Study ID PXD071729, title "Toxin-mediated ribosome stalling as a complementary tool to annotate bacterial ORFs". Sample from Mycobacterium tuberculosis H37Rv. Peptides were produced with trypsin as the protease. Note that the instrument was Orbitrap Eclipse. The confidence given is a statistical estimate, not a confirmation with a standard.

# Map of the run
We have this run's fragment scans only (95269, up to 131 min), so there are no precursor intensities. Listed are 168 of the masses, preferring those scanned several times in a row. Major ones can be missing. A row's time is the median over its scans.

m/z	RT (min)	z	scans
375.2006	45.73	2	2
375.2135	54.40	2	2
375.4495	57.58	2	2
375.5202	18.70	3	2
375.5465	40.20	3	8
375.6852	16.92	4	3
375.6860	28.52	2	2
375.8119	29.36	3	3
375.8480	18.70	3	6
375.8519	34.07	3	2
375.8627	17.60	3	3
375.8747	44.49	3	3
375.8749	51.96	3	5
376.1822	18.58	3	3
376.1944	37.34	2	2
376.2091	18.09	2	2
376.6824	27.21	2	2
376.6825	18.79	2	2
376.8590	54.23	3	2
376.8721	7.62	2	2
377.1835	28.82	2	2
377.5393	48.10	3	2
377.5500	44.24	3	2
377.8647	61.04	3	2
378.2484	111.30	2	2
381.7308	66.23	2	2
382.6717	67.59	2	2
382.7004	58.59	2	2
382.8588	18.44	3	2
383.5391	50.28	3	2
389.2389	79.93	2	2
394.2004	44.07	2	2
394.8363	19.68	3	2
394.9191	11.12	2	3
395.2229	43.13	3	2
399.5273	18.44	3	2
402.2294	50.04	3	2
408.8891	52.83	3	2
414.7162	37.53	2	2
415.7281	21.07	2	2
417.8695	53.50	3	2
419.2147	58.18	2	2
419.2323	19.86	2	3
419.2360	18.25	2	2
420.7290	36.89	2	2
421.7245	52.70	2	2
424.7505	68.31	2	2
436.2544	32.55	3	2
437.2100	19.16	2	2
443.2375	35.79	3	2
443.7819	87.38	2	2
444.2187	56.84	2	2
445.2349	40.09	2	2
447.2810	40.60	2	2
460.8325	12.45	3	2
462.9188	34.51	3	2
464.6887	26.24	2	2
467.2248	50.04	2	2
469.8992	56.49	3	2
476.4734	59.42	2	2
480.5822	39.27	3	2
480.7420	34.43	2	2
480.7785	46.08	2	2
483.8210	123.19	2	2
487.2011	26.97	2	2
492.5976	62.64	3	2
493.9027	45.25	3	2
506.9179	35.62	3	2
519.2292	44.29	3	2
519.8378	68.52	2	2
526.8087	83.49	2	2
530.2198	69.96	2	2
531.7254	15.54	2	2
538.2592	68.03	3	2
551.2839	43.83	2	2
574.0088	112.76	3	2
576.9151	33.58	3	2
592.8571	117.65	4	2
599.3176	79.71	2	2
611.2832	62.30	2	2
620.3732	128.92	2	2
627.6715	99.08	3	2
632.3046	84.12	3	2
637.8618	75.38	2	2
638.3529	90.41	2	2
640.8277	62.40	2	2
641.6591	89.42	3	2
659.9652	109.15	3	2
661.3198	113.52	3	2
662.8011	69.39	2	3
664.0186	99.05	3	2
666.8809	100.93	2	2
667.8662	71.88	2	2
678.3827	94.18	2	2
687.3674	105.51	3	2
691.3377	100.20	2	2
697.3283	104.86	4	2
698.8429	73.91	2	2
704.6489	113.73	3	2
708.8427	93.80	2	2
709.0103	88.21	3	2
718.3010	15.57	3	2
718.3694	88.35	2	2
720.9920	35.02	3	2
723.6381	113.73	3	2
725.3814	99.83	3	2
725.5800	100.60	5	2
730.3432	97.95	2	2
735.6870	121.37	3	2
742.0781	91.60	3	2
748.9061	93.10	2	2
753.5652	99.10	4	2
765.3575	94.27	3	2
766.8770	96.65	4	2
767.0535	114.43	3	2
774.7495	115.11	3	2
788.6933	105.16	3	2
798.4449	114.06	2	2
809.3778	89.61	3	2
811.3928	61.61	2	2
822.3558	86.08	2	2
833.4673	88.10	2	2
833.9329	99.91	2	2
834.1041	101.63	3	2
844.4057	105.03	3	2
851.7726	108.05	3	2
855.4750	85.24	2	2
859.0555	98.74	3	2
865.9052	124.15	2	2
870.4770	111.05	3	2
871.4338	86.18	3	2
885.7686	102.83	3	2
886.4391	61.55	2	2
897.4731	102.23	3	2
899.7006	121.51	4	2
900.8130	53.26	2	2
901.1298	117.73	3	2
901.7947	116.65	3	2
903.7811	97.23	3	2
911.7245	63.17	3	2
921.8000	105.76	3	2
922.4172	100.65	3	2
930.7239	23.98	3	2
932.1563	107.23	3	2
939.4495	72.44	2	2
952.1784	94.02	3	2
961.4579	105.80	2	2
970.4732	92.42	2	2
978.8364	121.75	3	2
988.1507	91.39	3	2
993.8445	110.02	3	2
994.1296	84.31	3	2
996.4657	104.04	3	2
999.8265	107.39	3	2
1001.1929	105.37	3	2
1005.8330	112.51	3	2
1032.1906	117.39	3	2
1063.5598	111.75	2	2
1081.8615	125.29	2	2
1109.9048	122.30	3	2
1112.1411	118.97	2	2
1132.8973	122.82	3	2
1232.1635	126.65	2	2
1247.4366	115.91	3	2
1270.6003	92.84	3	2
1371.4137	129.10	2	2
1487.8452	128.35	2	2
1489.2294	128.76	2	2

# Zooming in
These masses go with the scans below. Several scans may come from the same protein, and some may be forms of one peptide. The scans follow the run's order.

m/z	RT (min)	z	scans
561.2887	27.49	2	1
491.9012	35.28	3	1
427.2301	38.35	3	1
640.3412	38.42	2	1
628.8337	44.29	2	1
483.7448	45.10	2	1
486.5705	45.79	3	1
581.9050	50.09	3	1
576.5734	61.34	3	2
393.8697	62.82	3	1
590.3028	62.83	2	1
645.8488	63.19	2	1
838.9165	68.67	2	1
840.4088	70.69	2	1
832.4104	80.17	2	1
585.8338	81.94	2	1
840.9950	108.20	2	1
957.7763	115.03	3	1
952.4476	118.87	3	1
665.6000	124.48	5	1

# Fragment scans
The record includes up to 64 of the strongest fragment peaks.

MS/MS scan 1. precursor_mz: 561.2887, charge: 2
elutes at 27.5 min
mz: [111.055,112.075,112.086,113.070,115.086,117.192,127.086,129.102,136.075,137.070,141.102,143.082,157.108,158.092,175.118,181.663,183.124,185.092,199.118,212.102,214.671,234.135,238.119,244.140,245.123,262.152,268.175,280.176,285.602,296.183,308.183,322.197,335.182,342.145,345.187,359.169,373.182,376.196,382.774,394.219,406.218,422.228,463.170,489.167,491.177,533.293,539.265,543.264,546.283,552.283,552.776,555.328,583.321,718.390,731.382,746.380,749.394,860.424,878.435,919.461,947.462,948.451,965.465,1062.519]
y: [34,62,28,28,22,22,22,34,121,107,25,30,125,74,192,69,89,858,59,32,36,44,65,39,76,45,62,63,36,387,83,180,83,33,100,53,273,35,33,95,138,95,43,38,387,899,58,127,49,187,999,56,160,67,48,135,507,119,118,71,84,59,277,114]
Annotated peaks:
112.086	imm(R-NH3)
157.108	y1-H2O
158.092	y1-NH3
175.118	y1
244.140	b2
342.145	b3-NH3
345.187	y5-NH3++
359.169	b3
552.283	parent-H2O++
552.776	parent-NH3++
746.380	y6-NH3
860.424	y7-H2O
878.435	y7
919.461	a8
947.462	b8
948.451	y8-NH3
965.465	y8
Leading candidate: RSDGLW(kyn)EVR (highly likely)

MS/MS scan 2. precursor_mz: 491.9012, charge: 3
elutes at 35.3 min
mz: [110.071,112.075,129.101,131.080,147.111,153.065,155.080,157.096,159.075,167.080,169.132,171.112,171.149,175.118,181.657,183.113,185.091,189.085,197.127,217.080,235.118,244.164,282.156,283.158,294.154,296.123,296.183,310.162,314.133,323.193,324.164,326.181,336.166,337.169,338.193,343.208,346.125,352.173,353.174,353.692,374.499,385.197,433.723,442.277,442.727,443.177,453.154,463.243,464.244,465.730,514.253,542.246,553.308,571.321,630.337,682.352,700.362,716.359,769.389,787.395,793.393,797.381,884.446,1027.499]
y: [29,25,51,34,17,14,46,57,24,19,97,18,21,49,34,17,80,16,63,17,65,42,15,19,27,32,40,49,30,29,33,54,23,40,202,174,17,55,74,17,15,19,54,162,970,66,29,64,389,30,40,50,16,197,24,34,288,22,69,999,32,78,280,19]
Annotated peaks:
110.071	imm(H)
159.075	a2
175.118	y1
465.730	y7++
514.253	y8++
630.337	y5
793.393	y6
1027.499	y8
Leading candidate: GELM(ox)PHYQQAQR (highly likely)
Looks chimeric with: VPSEEVPAR (2+, m/z 492.26): b2 197.127, y3 343.208, y4 442.277, b5 542.246, y5 571.321, y6 700.362, y7 787.395, y8 884.446

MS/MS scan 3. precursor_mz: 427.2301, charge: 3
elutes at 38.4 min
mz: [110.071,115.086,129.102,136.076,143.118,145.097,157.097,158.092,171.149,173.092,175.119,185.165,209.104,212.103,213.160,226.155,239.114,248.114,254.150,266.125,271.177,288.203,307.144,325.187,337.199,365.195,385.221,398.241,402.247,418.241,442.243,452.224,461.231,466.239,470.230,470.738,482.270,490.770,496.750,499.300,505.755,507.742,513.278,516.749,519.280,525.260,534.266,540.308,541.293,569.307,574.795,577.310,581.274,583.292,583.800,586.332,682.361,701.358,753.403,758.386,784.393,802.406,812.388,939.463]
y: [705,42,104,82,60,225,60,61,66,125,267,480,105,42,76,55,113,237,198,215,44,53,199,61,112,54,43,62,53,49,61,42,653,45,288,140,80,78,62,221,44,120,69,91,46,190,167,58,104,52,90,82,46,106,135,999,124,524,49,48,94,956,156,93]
Annotated peaks:
110.071	imm(H)
129.102	VG-CO internal
157.097	VG internal
158.092	y1-NH3
175.119	y1
185.165	a2
209.104	AH internal
212.103	PN internal
213.160	b2
239.114	HT internal
266.125	GAH internal
271.177	y2-NH3
288.203	y2
325.187	PNL internal
365.195	VGAH internal
385.221	y3-NH3
402.247	y3
461.231	y8-H2O++
482.270	y4-NH3
499.300	y4
505.755	y9++
525.260	y10-H2O++
534.266	y10++
569.307	y5-NH3
574.795	y11-H2O++
583.800	y11++
586.332	y5
701.358	y6
784.393	y7-H2O
802.406	y7
939.463	y8
Leading candidate: IVGAHTDSPNLR (almost certain)

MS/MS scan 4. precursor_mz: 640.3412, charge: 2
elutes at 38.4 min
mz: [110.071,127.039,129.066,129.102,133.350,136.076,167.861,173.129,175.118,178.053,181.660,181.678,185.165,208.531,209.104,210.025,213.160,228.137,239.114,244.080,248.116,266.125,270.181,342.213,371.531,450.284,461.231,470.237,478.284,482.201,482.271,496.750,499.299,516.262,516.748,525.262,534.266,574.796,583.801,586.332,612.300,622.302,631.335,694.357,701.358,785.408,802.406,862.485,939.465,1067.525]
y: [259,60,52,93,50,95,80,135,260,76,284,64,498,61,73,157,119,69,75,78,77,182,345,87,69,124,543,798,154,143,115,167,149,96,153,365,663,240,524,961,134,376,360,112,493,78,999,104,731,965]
The same neutral mass as scan 3, in a different charge state and at about the same time. The peaks in common include that scan's y1, y4, y5, y6, y7, y8, y10++ and y11++.
Annotated peaks:
110.071	imm(H)
129.066	GA internal
175.118	y1
185.165	a2
209.104	AH internal
213.160	b2
228.137	NL internal
239.114	HT internal
266.125	GAH internal
270.181	b3
461.231	y8-H2O++
470.237	y8++
482.271	y4-NH3
499.299	y4
525.262	y10-H2O++
534.266	y10++
574.796	y11-H2O++
583.801	y11++
586.332	y5
631.335	parent-H2O++
694.357	b7
701.358	y6
802.406	y7
939.465	y8
1067.525	y10
Leading candidate: IVGAHTDSPNLR (almost certain)

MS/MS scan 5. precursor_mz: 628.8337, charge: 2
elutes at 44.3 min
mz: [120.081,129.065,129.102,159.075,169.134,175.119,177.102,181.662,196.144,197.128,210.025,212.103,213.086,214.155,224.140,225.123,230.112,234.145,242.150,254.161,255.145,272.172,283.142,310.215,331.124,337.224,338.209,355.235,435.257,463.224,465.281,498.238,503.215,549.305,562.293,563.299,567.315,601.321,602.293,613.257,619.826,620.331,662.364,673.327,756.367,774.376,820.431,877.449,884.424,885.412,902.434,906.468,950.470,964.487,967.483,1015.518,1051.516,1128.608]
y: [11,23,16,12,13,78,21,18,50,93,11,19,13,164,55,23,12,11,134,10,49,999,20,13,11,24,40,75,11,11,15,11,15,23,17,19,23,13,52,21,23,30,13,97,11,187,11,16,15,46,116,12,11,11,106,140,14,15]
Annotated peaks:
159.075	AS internal
175.119	y1
212.103	QT-H2O internal
213.086	DP internal
214.155	a2
224.140	b2-H2O
225.123	b2-NH3
230.112	QT internal
242.150	b2
254.161	y2-H2O
255.145	y2-NH3
272.172	y2
331.124	SQD internal
337.224	b3-H2O
338.209	b3-NH3
355.235	b3
465.281	b4-H2O
567.315	b5-NH3
602.293	y5
619.826	parent-H2O++
620.331	parent-H2O++ M+1
673.327	y6
756.367	y7-H2O
774.376	y7
884.424	y8-H2O
885.412	y8-NH3
902.434	y8
967.483	b9-H2O
1015.518	y9
1128.608	y10
Leading candidate: QLLQTASQDPR (almost certain)

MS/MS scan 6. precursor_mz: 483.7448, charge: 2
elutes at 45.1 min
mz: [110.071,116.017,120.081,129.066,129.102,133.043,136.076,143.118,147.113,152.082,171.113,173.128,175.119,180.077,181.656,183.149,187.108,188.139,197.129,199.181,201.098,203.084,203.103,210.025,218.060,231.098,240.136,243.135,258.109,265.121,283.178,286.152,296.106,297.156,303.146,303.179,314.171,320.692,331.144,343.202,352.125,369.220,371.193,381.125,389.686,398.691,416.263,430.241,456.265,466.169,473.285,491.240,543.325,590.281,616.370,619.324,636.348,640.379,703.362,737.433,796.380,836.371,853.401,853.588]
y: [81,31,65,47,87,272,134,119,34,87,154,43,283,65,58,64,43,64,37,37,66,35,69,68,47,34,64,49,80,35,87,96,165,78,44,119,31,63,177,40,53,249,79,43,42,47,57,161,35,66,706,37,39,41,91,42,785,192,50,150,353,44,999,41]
Annotated peaks:
133.043	imm(C(cam))
136.076	imm(Y)
143.118	a2
171.113	b2
175.119	y1
218.060	GC(cam) internal
286.152	y2-NH3
303.146	a3
303.179	y2
331.144	b3
381.125	GC(cam)Y internal
398.691	y6++
416.263	y3
473.285	y4
619.324	y5-NH3
636.348	y5
796.380	y6
836.371	y7-NH3
853.401	y7
Leading candidate: LGC(cam)YGIQR (almost certain)
Looks chimeric with: TEPPLPGTR (2+, m/z 484.27): b2 231.098, y4 430.241, y5 543.325, y6 640.379, y7 737.433

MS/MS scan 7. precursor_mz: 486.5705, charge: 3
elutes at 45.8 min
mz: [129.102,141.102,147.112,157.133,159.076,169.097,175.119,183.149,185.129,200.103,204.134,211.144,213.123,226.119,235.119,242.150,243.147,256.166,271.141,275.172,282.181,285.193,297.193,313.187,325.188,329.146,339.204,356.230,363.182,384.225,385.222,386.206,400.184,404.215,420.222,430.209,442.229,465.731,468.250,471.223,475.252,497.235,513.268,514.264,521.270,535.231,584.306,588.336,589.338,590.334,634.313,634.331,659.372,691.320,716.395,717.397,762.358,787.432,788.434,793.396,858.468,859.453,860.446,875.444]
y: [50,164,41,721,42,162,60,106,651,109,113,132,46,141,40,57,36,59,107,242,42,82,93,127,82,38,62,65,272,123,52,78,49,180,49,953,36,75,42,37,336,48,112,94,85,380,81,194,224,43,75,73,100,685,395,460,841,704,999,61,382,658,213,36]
Relative to scan 2, this peptide measures about 15.99 Da lighter. Recurring here: scan 2's y1, y6, y7++ and y8++.
Annotated peaks:
159.076	a2
175.119	y1
465.731	y7++
514.264	y8++
793.396	y6
Leading candidate: GELMPHYQQAQR (highly likely)
Looks chimeric with: IAAGALAEAGK (2+, m/z 486.28): y1 147.112, b2 185.129, y2 204.134, b3 256.166, y3 275.172, b4 313.187, b5 384.225, y4 404.215, y5 475.252, y6 588.336, y7 659.372, y8 716.395, y9 787.432, y10 858.468

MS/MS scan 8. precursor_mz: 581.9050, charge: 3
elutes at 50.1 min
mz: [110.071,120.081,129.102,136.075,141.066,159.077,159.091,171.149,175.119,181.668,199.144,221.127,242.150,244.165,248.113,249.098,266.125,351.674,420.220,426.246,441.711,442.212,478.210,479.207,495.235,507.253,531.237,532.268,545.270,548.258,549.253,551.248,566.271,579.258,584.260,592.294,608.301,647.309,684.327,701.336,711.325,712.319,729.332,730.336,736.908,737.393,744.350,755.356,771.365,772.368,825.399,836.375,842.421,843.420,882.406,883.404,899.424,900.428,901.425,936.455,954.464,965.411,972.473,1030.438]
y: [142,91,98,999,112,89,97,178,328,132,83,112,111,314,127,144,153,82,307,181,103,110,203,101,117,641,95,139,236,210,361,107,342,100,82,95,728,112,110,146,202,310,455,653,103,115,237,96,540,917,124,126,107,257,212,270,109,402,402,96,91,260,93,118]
Annotated peaks:
110.071	imm(H)
159.077	a2
159.091	imm(W)
175.119	y1
478.210	y9-H2O++
532.268	y4
584.260	y11++
647.309	y5
744.350	y6
1030.438	y10
Leading candidate: ADGWM(ox)HGGGDPDELDR (highly likely)
Looks chimeric with: QHTGAAYLQYTSGSTR (3+, m/z 580.95): b2 266.125, y4 420.220, y5 507.253, b6 566.271, y6 608.301, b7 729.332, y7 771.365, y8 899.424

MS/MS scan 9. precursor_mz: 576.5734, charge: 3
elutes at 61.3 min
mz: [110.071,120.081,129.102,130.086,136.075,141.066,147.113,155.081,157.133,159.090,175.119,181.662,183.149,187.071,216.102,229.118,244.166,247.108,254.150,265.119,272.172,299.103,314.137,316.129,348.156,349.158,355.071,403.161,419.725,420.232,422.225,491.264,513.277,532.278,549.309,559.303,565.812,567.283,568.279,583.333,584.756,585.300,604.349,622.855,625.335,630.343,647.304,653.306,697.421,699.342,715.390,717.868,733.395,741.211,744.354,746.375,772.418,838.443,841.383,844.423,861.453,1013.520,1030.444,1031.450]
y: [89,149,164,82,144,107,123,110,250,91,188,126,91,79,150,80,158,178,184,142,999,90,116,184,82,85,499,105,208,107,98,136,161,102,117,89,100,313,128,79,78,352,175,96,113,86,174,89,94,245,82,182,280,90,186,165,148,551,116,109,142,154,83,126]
Against scan 8, this peptide measures about 15.99 Da lighter. The peaks in common include that scan's y1, y4, y5, y6 and y10.
Annotated peaks:
110.071	imm(H)
159.090	imm(W)
175.119	y1
187.071	b2
532.278	y4
647.304	y5
744.354	y6
1030.444	y10
Leading candidate: ADGWMHGGGDPDELDR (highly likely)

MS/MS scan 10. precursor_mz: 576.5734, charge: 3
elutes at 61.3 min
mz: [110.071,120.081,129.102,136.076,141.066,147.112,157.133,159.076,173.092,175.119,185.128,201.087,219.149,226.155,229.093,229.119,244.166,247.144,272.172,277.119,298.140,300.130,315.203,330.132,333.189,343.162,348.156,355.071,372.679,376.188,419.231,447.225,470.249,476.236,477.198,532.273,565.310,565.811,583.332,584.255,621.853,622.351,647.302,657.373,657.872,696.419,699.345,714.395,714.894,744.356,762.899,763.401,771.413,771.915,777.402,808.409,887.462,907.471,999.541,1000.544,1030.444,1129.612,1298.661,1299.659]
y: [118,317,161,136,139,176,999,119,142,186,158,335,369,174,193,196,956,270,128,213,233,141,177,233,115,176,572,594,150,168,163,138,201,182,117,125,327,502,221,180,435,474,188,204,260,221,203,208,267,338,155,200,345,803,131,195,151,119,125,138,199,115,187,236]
The same precursor as scan 9 and at about the same time. Recurring here: that scan's y1, y4, y5, y6 and y10.
Annotated peaks:
110.071	imm(H)
159.076	a2
175.119	y1
372.679	y6++
532.273	y4
584.255	y11++
647.302	y5
744.356	y6
1030.444	y10
Leading candidate: ADGWMHGGGDPDELDR (highly likely)

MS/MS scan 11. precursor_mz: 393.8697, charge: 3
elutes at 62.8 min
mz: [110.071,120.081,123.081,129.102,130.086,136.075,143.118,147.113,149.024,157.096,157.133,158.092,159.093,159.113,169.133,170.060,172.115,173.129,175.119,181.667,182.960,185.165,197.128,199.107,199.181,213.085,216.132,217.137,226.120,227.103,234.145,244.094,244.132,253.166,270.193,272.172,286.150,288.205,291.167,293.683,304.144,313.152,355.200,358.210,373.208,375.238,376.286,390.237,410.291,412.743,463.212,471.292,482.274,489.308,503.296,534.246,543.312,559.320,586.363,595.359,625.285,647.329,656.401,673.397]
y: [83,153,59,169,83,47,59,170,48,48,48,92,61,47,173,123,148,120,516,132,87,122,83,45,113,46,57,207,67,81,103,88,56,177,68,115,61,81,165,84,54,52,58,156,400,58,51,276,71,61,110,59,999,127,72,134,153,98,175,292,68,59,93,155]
Annotated peaks:
120.081	imm(F)
158.092	y1-NH3
175.119	y1
216.132	a3
226.120	b3-H2O
244.132	b3
286.150	y2-NH3
463.212	y3
534.246	y4
647.329	y5
Leading candidate: TAAAFALAC(cam)QR (almost certain)
Looks chimeric with: LRPDIPVVGSK (3+, m/z 394.24): y1 147.113, y2 234.145, b2 270.193, y3 291.167, y4 390.237, b4 482.274, b5 595.359

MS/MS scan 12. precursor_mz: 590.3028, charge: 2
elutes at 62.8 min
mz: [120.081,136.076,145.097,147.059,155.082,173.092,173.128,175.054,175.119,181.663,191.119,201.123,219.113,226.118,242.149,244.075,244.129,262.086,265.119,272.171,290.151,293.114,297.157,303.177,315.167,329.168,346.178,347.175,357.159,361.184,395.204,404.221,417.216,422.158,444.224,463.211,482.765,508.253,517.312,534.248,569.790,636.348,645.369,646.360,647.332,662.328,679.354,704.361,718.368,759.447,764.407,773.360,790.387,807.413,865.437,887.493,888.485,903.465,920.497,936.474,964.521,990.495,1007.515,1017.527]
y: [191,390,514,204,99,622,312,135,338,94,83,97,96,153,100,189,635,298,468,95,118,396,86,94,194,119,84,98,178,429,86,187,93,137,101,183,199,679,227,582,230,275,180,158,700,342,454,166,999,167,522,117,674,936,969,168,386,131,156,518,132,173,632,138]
The same neutral mass as scan 11, in a different charge state and at about the same time. The peaks in common include that scan's b3, y1, y3, y4 and y5.
Annotated peaks:
120.081	imm(F)
145.097	a2
155.082	b2-H2O
173.092	b2
175.119	y1
191.119	AF-CO internal
219.113	AF internal
226.118	b3-H2O
244.129	b3
290.151	AAF internal
297.157	b4-H2O
303.177	y2
315.167	b4
444.224	b5-H2O
463.211	y3
534.248	y4
646.360	b7
647.332	y5
718.368	y6
865.437	y7
936.474	y8
990.495	y9-NH3
1007.515	y9
Leading candidate: TAAAFALAC(cam)QR (almost certain)

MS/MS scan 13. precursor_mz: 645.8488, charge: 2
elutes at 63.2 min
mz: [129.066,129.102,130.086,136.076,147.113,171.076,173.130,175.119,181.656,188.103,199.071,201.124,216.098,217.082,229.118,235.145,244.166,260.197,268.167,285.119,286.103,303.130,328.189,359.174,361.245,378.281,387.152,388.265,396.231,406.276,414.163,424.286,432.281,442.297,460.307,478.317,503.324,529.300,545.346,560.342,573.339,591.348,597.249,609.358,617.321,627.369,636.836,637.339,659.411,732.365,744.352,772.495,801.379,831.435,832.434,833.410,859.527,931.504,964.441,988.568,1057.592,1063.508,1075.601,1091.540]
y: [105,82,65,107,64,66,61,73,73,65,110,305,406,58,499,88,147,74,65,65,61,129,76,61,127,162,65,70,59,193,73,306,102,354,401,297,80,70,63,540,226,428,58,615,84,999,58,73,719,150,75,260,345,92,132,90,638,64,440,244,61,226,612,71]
Annotated peaks:
129.102	y1-H2O
130.086	y1-NH3
147.113	y1
188.103	a2
199.071	b2-NH3
216.098	b2
260.197	y2
285.119	b3-H2O
286.103	b3-NH3
303.130	b3
361.245	y3
414.163	b4-H2O
432.281	y4
503.324	y5
529.300	y11-H2O++
560.342	y6
636.836	parent-H2O++
637.339	parent-NH3++
659.411	y7
772.495	y8
859.527	y9
988.568	y10
1057.592	y11-H2O
1075.601	y11
Leading candidate: TNSESIVGAATLK (almost certain)

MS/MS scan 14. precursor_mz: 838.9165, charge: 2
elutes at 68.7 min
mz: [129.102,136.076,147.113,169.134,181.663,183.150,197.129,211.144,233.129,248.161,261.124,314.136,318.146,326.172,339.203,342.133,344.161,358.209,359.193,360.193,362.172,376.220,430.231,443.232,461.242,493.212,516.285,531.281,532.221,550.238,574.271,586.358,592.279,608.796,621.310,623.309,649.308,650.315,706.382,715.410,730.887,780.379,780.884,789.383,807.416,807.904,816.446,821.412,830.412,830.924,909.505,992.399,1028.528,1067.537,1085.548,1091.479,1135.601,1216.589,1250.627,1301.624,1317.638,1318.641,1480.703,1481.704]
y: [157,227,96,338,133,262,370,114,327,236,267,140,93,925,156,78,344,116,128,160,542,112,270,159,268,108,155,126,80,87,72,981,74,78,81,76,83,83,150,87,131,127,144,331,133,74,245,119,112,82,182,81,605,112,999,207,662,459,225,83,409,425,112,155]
Annotated peaks:
129.102	y1-H2O
136.076	imm(Y)
147.113	y1
169.134	a2
183.150	PL-CO internal
197.129	b2
211.144	PL internal
233.129	PY-CO internal
248.161	y2
261.124	PY internal
314.136	PDT internal
339.203	PLQ internal
344.161	PYT-H2O internal
358.209	y3-H2O
359.193	y3-NH3
360.193	b3
362.172	PYT internal
376.220	y3
443.232	b4-H2O
461.242	b4
493.212	PYTM internal
550.238	PYTMG internal
574.271	b5-H2O
586.358	y5
592.279	b5
608.796	y11++
621.310	a6
649.308	b6
650.315	y12-H2O++
780.379	y14-H2O++
780.884	y14-H2O++ M+1
789.383	y14++
816.446	y7
830.412	parent-NH3++
1028.528	y9
1067.537	y10-H2O
1085.548	y10
1091.479	b10
1216.589	y11
1301.624	b12
1317.638	y12
1318.641	y12 M+1
1480.703	y13
1481.704	y13 M+1
Leading candidate: VPYTMGPDTEPLQTK (almost certain)

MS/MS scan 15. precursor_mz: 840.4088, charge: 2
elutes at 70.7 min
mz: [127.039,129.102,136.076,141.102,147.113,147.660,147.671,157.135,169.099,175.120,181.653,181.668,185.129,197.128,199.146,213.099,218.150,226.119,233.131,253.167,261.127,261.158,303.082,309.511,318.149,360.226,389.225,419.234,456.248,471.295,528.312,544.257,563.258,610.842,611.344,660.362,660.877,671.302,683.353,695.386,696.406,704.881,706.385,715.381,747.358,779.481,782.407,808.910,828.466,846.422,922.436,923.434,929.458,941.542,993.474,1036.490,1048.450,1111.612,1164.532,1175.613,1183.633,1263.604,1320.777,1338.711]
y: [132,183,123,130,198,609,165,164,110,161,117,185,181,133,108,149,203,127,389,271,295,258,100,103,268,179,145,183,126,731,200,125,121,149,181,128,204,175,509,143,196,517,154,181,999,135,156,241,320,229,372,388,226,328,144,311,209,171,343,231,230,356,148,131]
Annotated peaks:
175.120	y1
197.128	b2-CH4SO
233.131	a2
261.127	b2
318.149	b3
922.436	y8
923.434	y8 M+1
1036.490	y9
1164.532	y10
1263.604	y11
Leading candidate: M(ox)LGVVQNPTFTDADR (almost certain)

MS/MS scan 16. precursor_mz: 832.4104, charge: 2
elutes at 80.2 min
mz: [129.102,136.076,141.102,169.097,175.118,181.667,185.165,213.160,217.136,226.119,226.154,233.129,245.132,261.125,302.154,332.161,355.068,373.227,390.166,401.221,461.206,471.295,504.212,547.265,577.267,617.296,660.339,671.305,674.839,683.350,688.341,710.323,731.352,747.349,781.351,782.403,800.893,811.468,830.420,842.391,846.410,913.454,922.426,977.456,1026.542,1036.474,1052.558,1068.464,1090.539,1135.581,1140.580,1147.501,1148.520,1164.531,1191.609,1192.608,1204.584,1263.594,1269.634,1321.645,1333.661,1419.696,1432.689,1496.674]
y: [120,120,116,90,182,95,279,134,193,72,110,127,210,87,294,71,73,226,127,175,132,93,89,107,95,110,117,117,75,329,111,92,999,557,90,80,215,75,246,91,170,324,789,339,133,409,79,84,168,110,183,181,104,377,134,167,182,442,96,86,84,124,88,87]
Against scan 15, this peptide measures about 16.00 Da lighter. Recurring here: that scan's y1, y8, y9, y10 and y11. Moved by the same mass: scan 15's b2 to 245.132, b3 to 302.154.
Annotated peaks:
175.118	y1
217.136	a2
245.132	b2
302.154	b3
373.227	a4
401.221	b4
577.267	y5
922.426	y8
1036.474	y9
1147.501	y10-NH3
1164.531	y10
1263.594	y11
1419.696	y13
Leading candidate: MLGVVQNPTFTDADR (almost certain)
Looks chimeric with: APYENLM(ox)VPSPSMGR (2+, m/z 832.89): b2 169.097, b3 332.161, b4 461.206, y5 547.265, y7 731.352, y8 830.420, y9 977.456, y10 1090.539, y11 1204.584

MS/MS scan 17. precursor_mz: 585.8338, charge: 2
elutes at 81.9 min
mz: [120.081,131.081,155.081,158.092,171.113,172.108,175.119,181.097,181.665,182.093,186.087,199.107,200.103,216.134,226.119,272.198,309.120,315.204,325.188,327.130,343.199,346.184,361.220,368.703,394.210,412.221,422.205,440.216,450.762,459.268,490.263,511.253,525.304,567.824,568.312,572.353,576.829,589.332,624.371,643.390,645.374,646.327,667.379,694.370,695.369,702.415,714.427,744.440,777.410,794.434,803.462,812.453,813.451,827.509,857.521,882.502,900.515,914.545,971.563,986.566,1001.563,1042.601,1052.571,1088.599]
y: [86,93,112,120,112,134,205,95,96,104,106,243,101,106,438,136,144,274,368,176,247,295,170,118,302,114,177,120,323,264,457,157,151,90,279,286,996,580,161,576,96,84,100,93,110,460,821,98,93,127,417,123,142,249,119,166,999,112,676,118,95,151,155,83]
Annotated peaks:
158.092	y1-NH3
172.108	a2
175.119	y1
182.093	b2-H2O
200.103	b2
327.130	b4-NH3
343.199	SLAA internal
346.184	y3
440.216	b5-NH3
459.268	y4
511.253	b6-NH3
572.353	y5
576.829	parent-H2O++
643.390	y6
695.369	b8-NH3
714.427	y7
827.509	y8
882.502	b10
914.545	y9
971.563	y10
1042.601	y11
Leading candidate: QAGSLAALIGNR (almost certain)
Looks chimeric with: NAELVHIFTK (2+, m/z 586.33): b2 186.087, y5 645.374, y6 744.440, y7 857.521, y8 986.566

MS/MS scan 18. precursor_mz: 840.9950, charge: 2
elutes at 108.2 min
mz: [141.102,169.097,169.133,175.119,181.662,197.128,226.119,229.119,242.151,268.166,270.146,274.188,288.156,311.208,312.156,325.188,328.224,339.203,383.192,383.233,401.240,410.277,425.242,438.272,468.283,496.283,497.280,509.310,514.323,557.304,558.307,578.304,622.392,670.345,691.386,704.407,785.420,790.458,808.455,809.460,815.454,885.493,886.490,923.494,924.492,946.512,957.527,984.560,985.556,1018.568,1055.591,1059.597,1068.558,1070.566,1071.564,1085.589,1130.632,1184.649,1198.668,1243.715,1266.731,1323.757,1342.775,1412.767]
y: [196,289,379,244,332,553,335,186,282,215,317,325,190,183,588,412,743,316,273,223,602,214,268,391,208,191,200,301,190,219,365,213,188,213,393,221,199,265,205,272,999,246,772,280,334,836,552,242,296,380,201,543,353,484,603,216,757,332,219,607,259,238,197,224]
Annotated peaks:
175.119	y1
226.119	PGA internal
268.166	b3
270.146	APT internal
311.208	a4
325.188	PGAV internal
339.203	b4
410.277	a5
438.272	b5
509.310	PGAVLA internal
557.304	y11-NH3++
622.392	b7
704.407	y6
946.512	y9
1059.597	y10
1130.632	y11
1243.715	y12
1342.775	y13
Leading candidate: LPGAVLAIGNAPTALFR (almost certain)
Looks chimeric with: LQVEHPVTEETAGIDLVLQQFR (3+, m/z 841.45): b2 242.151, y4 578.304, y5 691.386, y6 790.458, y8 1018.568

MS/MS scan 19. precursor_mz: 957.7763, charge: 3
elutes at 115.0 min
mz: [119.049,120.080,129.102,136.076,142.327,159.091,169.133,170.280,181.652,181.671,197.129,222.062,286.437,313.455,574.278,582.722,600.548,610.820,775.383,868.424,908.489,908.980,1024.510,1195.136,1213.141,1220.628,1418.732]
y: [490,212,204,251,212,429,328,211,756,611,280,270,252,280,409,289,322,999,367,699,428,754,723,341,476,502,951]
Annotated peaks:
120.080	imm(F)
129.102	y1-H2O
159.091	imm(W)
169.133	VP-CO internal
197.129	VP internal
574.278	y6
610.820	y12++
868.424	y8
1024.510	y10
1220.628	y12
1418.732	y14
Leading candidate: EVADEM(ox)GFGDTWVPTPVGVFFGPDGTK (about even)

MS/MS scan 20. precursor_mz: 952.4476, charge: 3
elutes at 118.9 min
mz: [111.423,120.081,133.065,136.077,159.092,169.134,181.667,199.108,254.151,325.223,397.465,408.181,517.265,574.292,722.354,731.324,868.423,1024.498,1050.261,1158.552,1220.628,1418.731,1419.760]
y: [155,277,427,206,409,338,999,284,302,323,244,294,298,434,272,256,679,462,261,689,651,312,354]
Annotated peaks:
120.081	imm(F)
159.092	imm(W)
254.151	PVG internal
517.265	y5
574.292	y6
868.423	y8
1024.498	y10
1220.628	y12
1418.731	y14
Leading candidate: EVADEMGFGDTWVPTPVGVFFGPDGTK (about even)

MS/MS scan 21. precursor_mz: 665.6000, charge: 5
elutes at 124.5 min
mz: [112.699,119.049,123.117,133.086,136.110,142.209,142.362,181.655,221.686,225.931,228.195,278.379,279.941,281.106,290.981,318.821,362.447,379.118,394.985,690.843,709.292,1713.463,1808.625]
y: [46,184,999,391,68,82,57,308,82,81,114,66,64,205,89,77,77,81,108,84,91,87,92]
Annotated peaks: none
Leading candidate: no peptide assigned

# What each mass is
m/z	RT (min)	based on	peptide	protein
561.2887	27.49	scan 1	RSDGLW(kyn)EVR	choD
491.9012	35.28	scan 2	GELM(ox)PHYQQAQR	choD
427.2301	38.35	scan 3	IVGAHTDSPNLR	apeB
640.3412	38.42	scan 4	IVGAHTDSPNLR	apeB
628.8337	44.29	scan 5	QLLQTASQDPR	choD
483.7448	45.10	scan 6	LGC(cam)YGIQR	choD
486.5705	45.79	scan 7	GELMPHYQQAQR	choD
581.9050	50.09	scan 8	ADGWM(ox)HGGGDPDELDR	Rv0940c
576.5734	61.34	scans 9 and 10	ADGWMHGGGDPDELDR	Rv0940c
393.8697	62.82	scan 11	TAAAFALAC(cam)QR	apeB
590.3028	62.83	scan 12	TAAAFALAC(cam)QR	apeB
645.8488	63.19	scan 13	TNSESIVGAATLK	choD
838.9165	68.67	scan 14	VPYTMGPDTEPLQTK	Rv0940c
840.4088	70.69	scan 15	M(ox)LGVVQNPTFTDADR	choD
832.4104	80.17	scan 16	MLGVVQNPTFTDADR	choD
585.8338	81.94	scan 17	QAGSLAALIGNR	Rv0940c
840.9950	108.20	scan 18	LPGAVLAIGNAPTALFR	cobH
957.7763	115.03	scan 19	EVADEM(ox)GFGDTWVPTPVGVFFGPDGTK (uncertain)	choD, if the peptide is right
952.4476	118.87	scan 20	EVADEMGFGDTWVPTPVGVFFGPDGTK (uncertain)	choD, if the peptide is right
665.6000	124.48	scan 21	unassigned	-

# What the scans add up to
- Scans 1, 2, 5, 6, 7, 13, 15 and 16: 6 peptides of Cholesterol oxidase (choD, P9WMV9). These scans cover residues 60-67, 114-140, 236-244, 299-311 and 371-381 of its 578 residues. Scans 19 and 20 may belong here too.
- Scans 3, 4, 11 and 12: 2 peptides of Probable M18 family aminopeptidase 2 (apeB, P9WHT1). These scans cover residues 75-86 and 351-361 of its 433 residues.
- Scans 8, 9, 10, 14 and 17: 3 peptides of Uncharacterized protein Rv0940c (Rv0940c, P9WKP1). These scans cover residues 99-110, 194-209 and 259-273 of its 288 residues.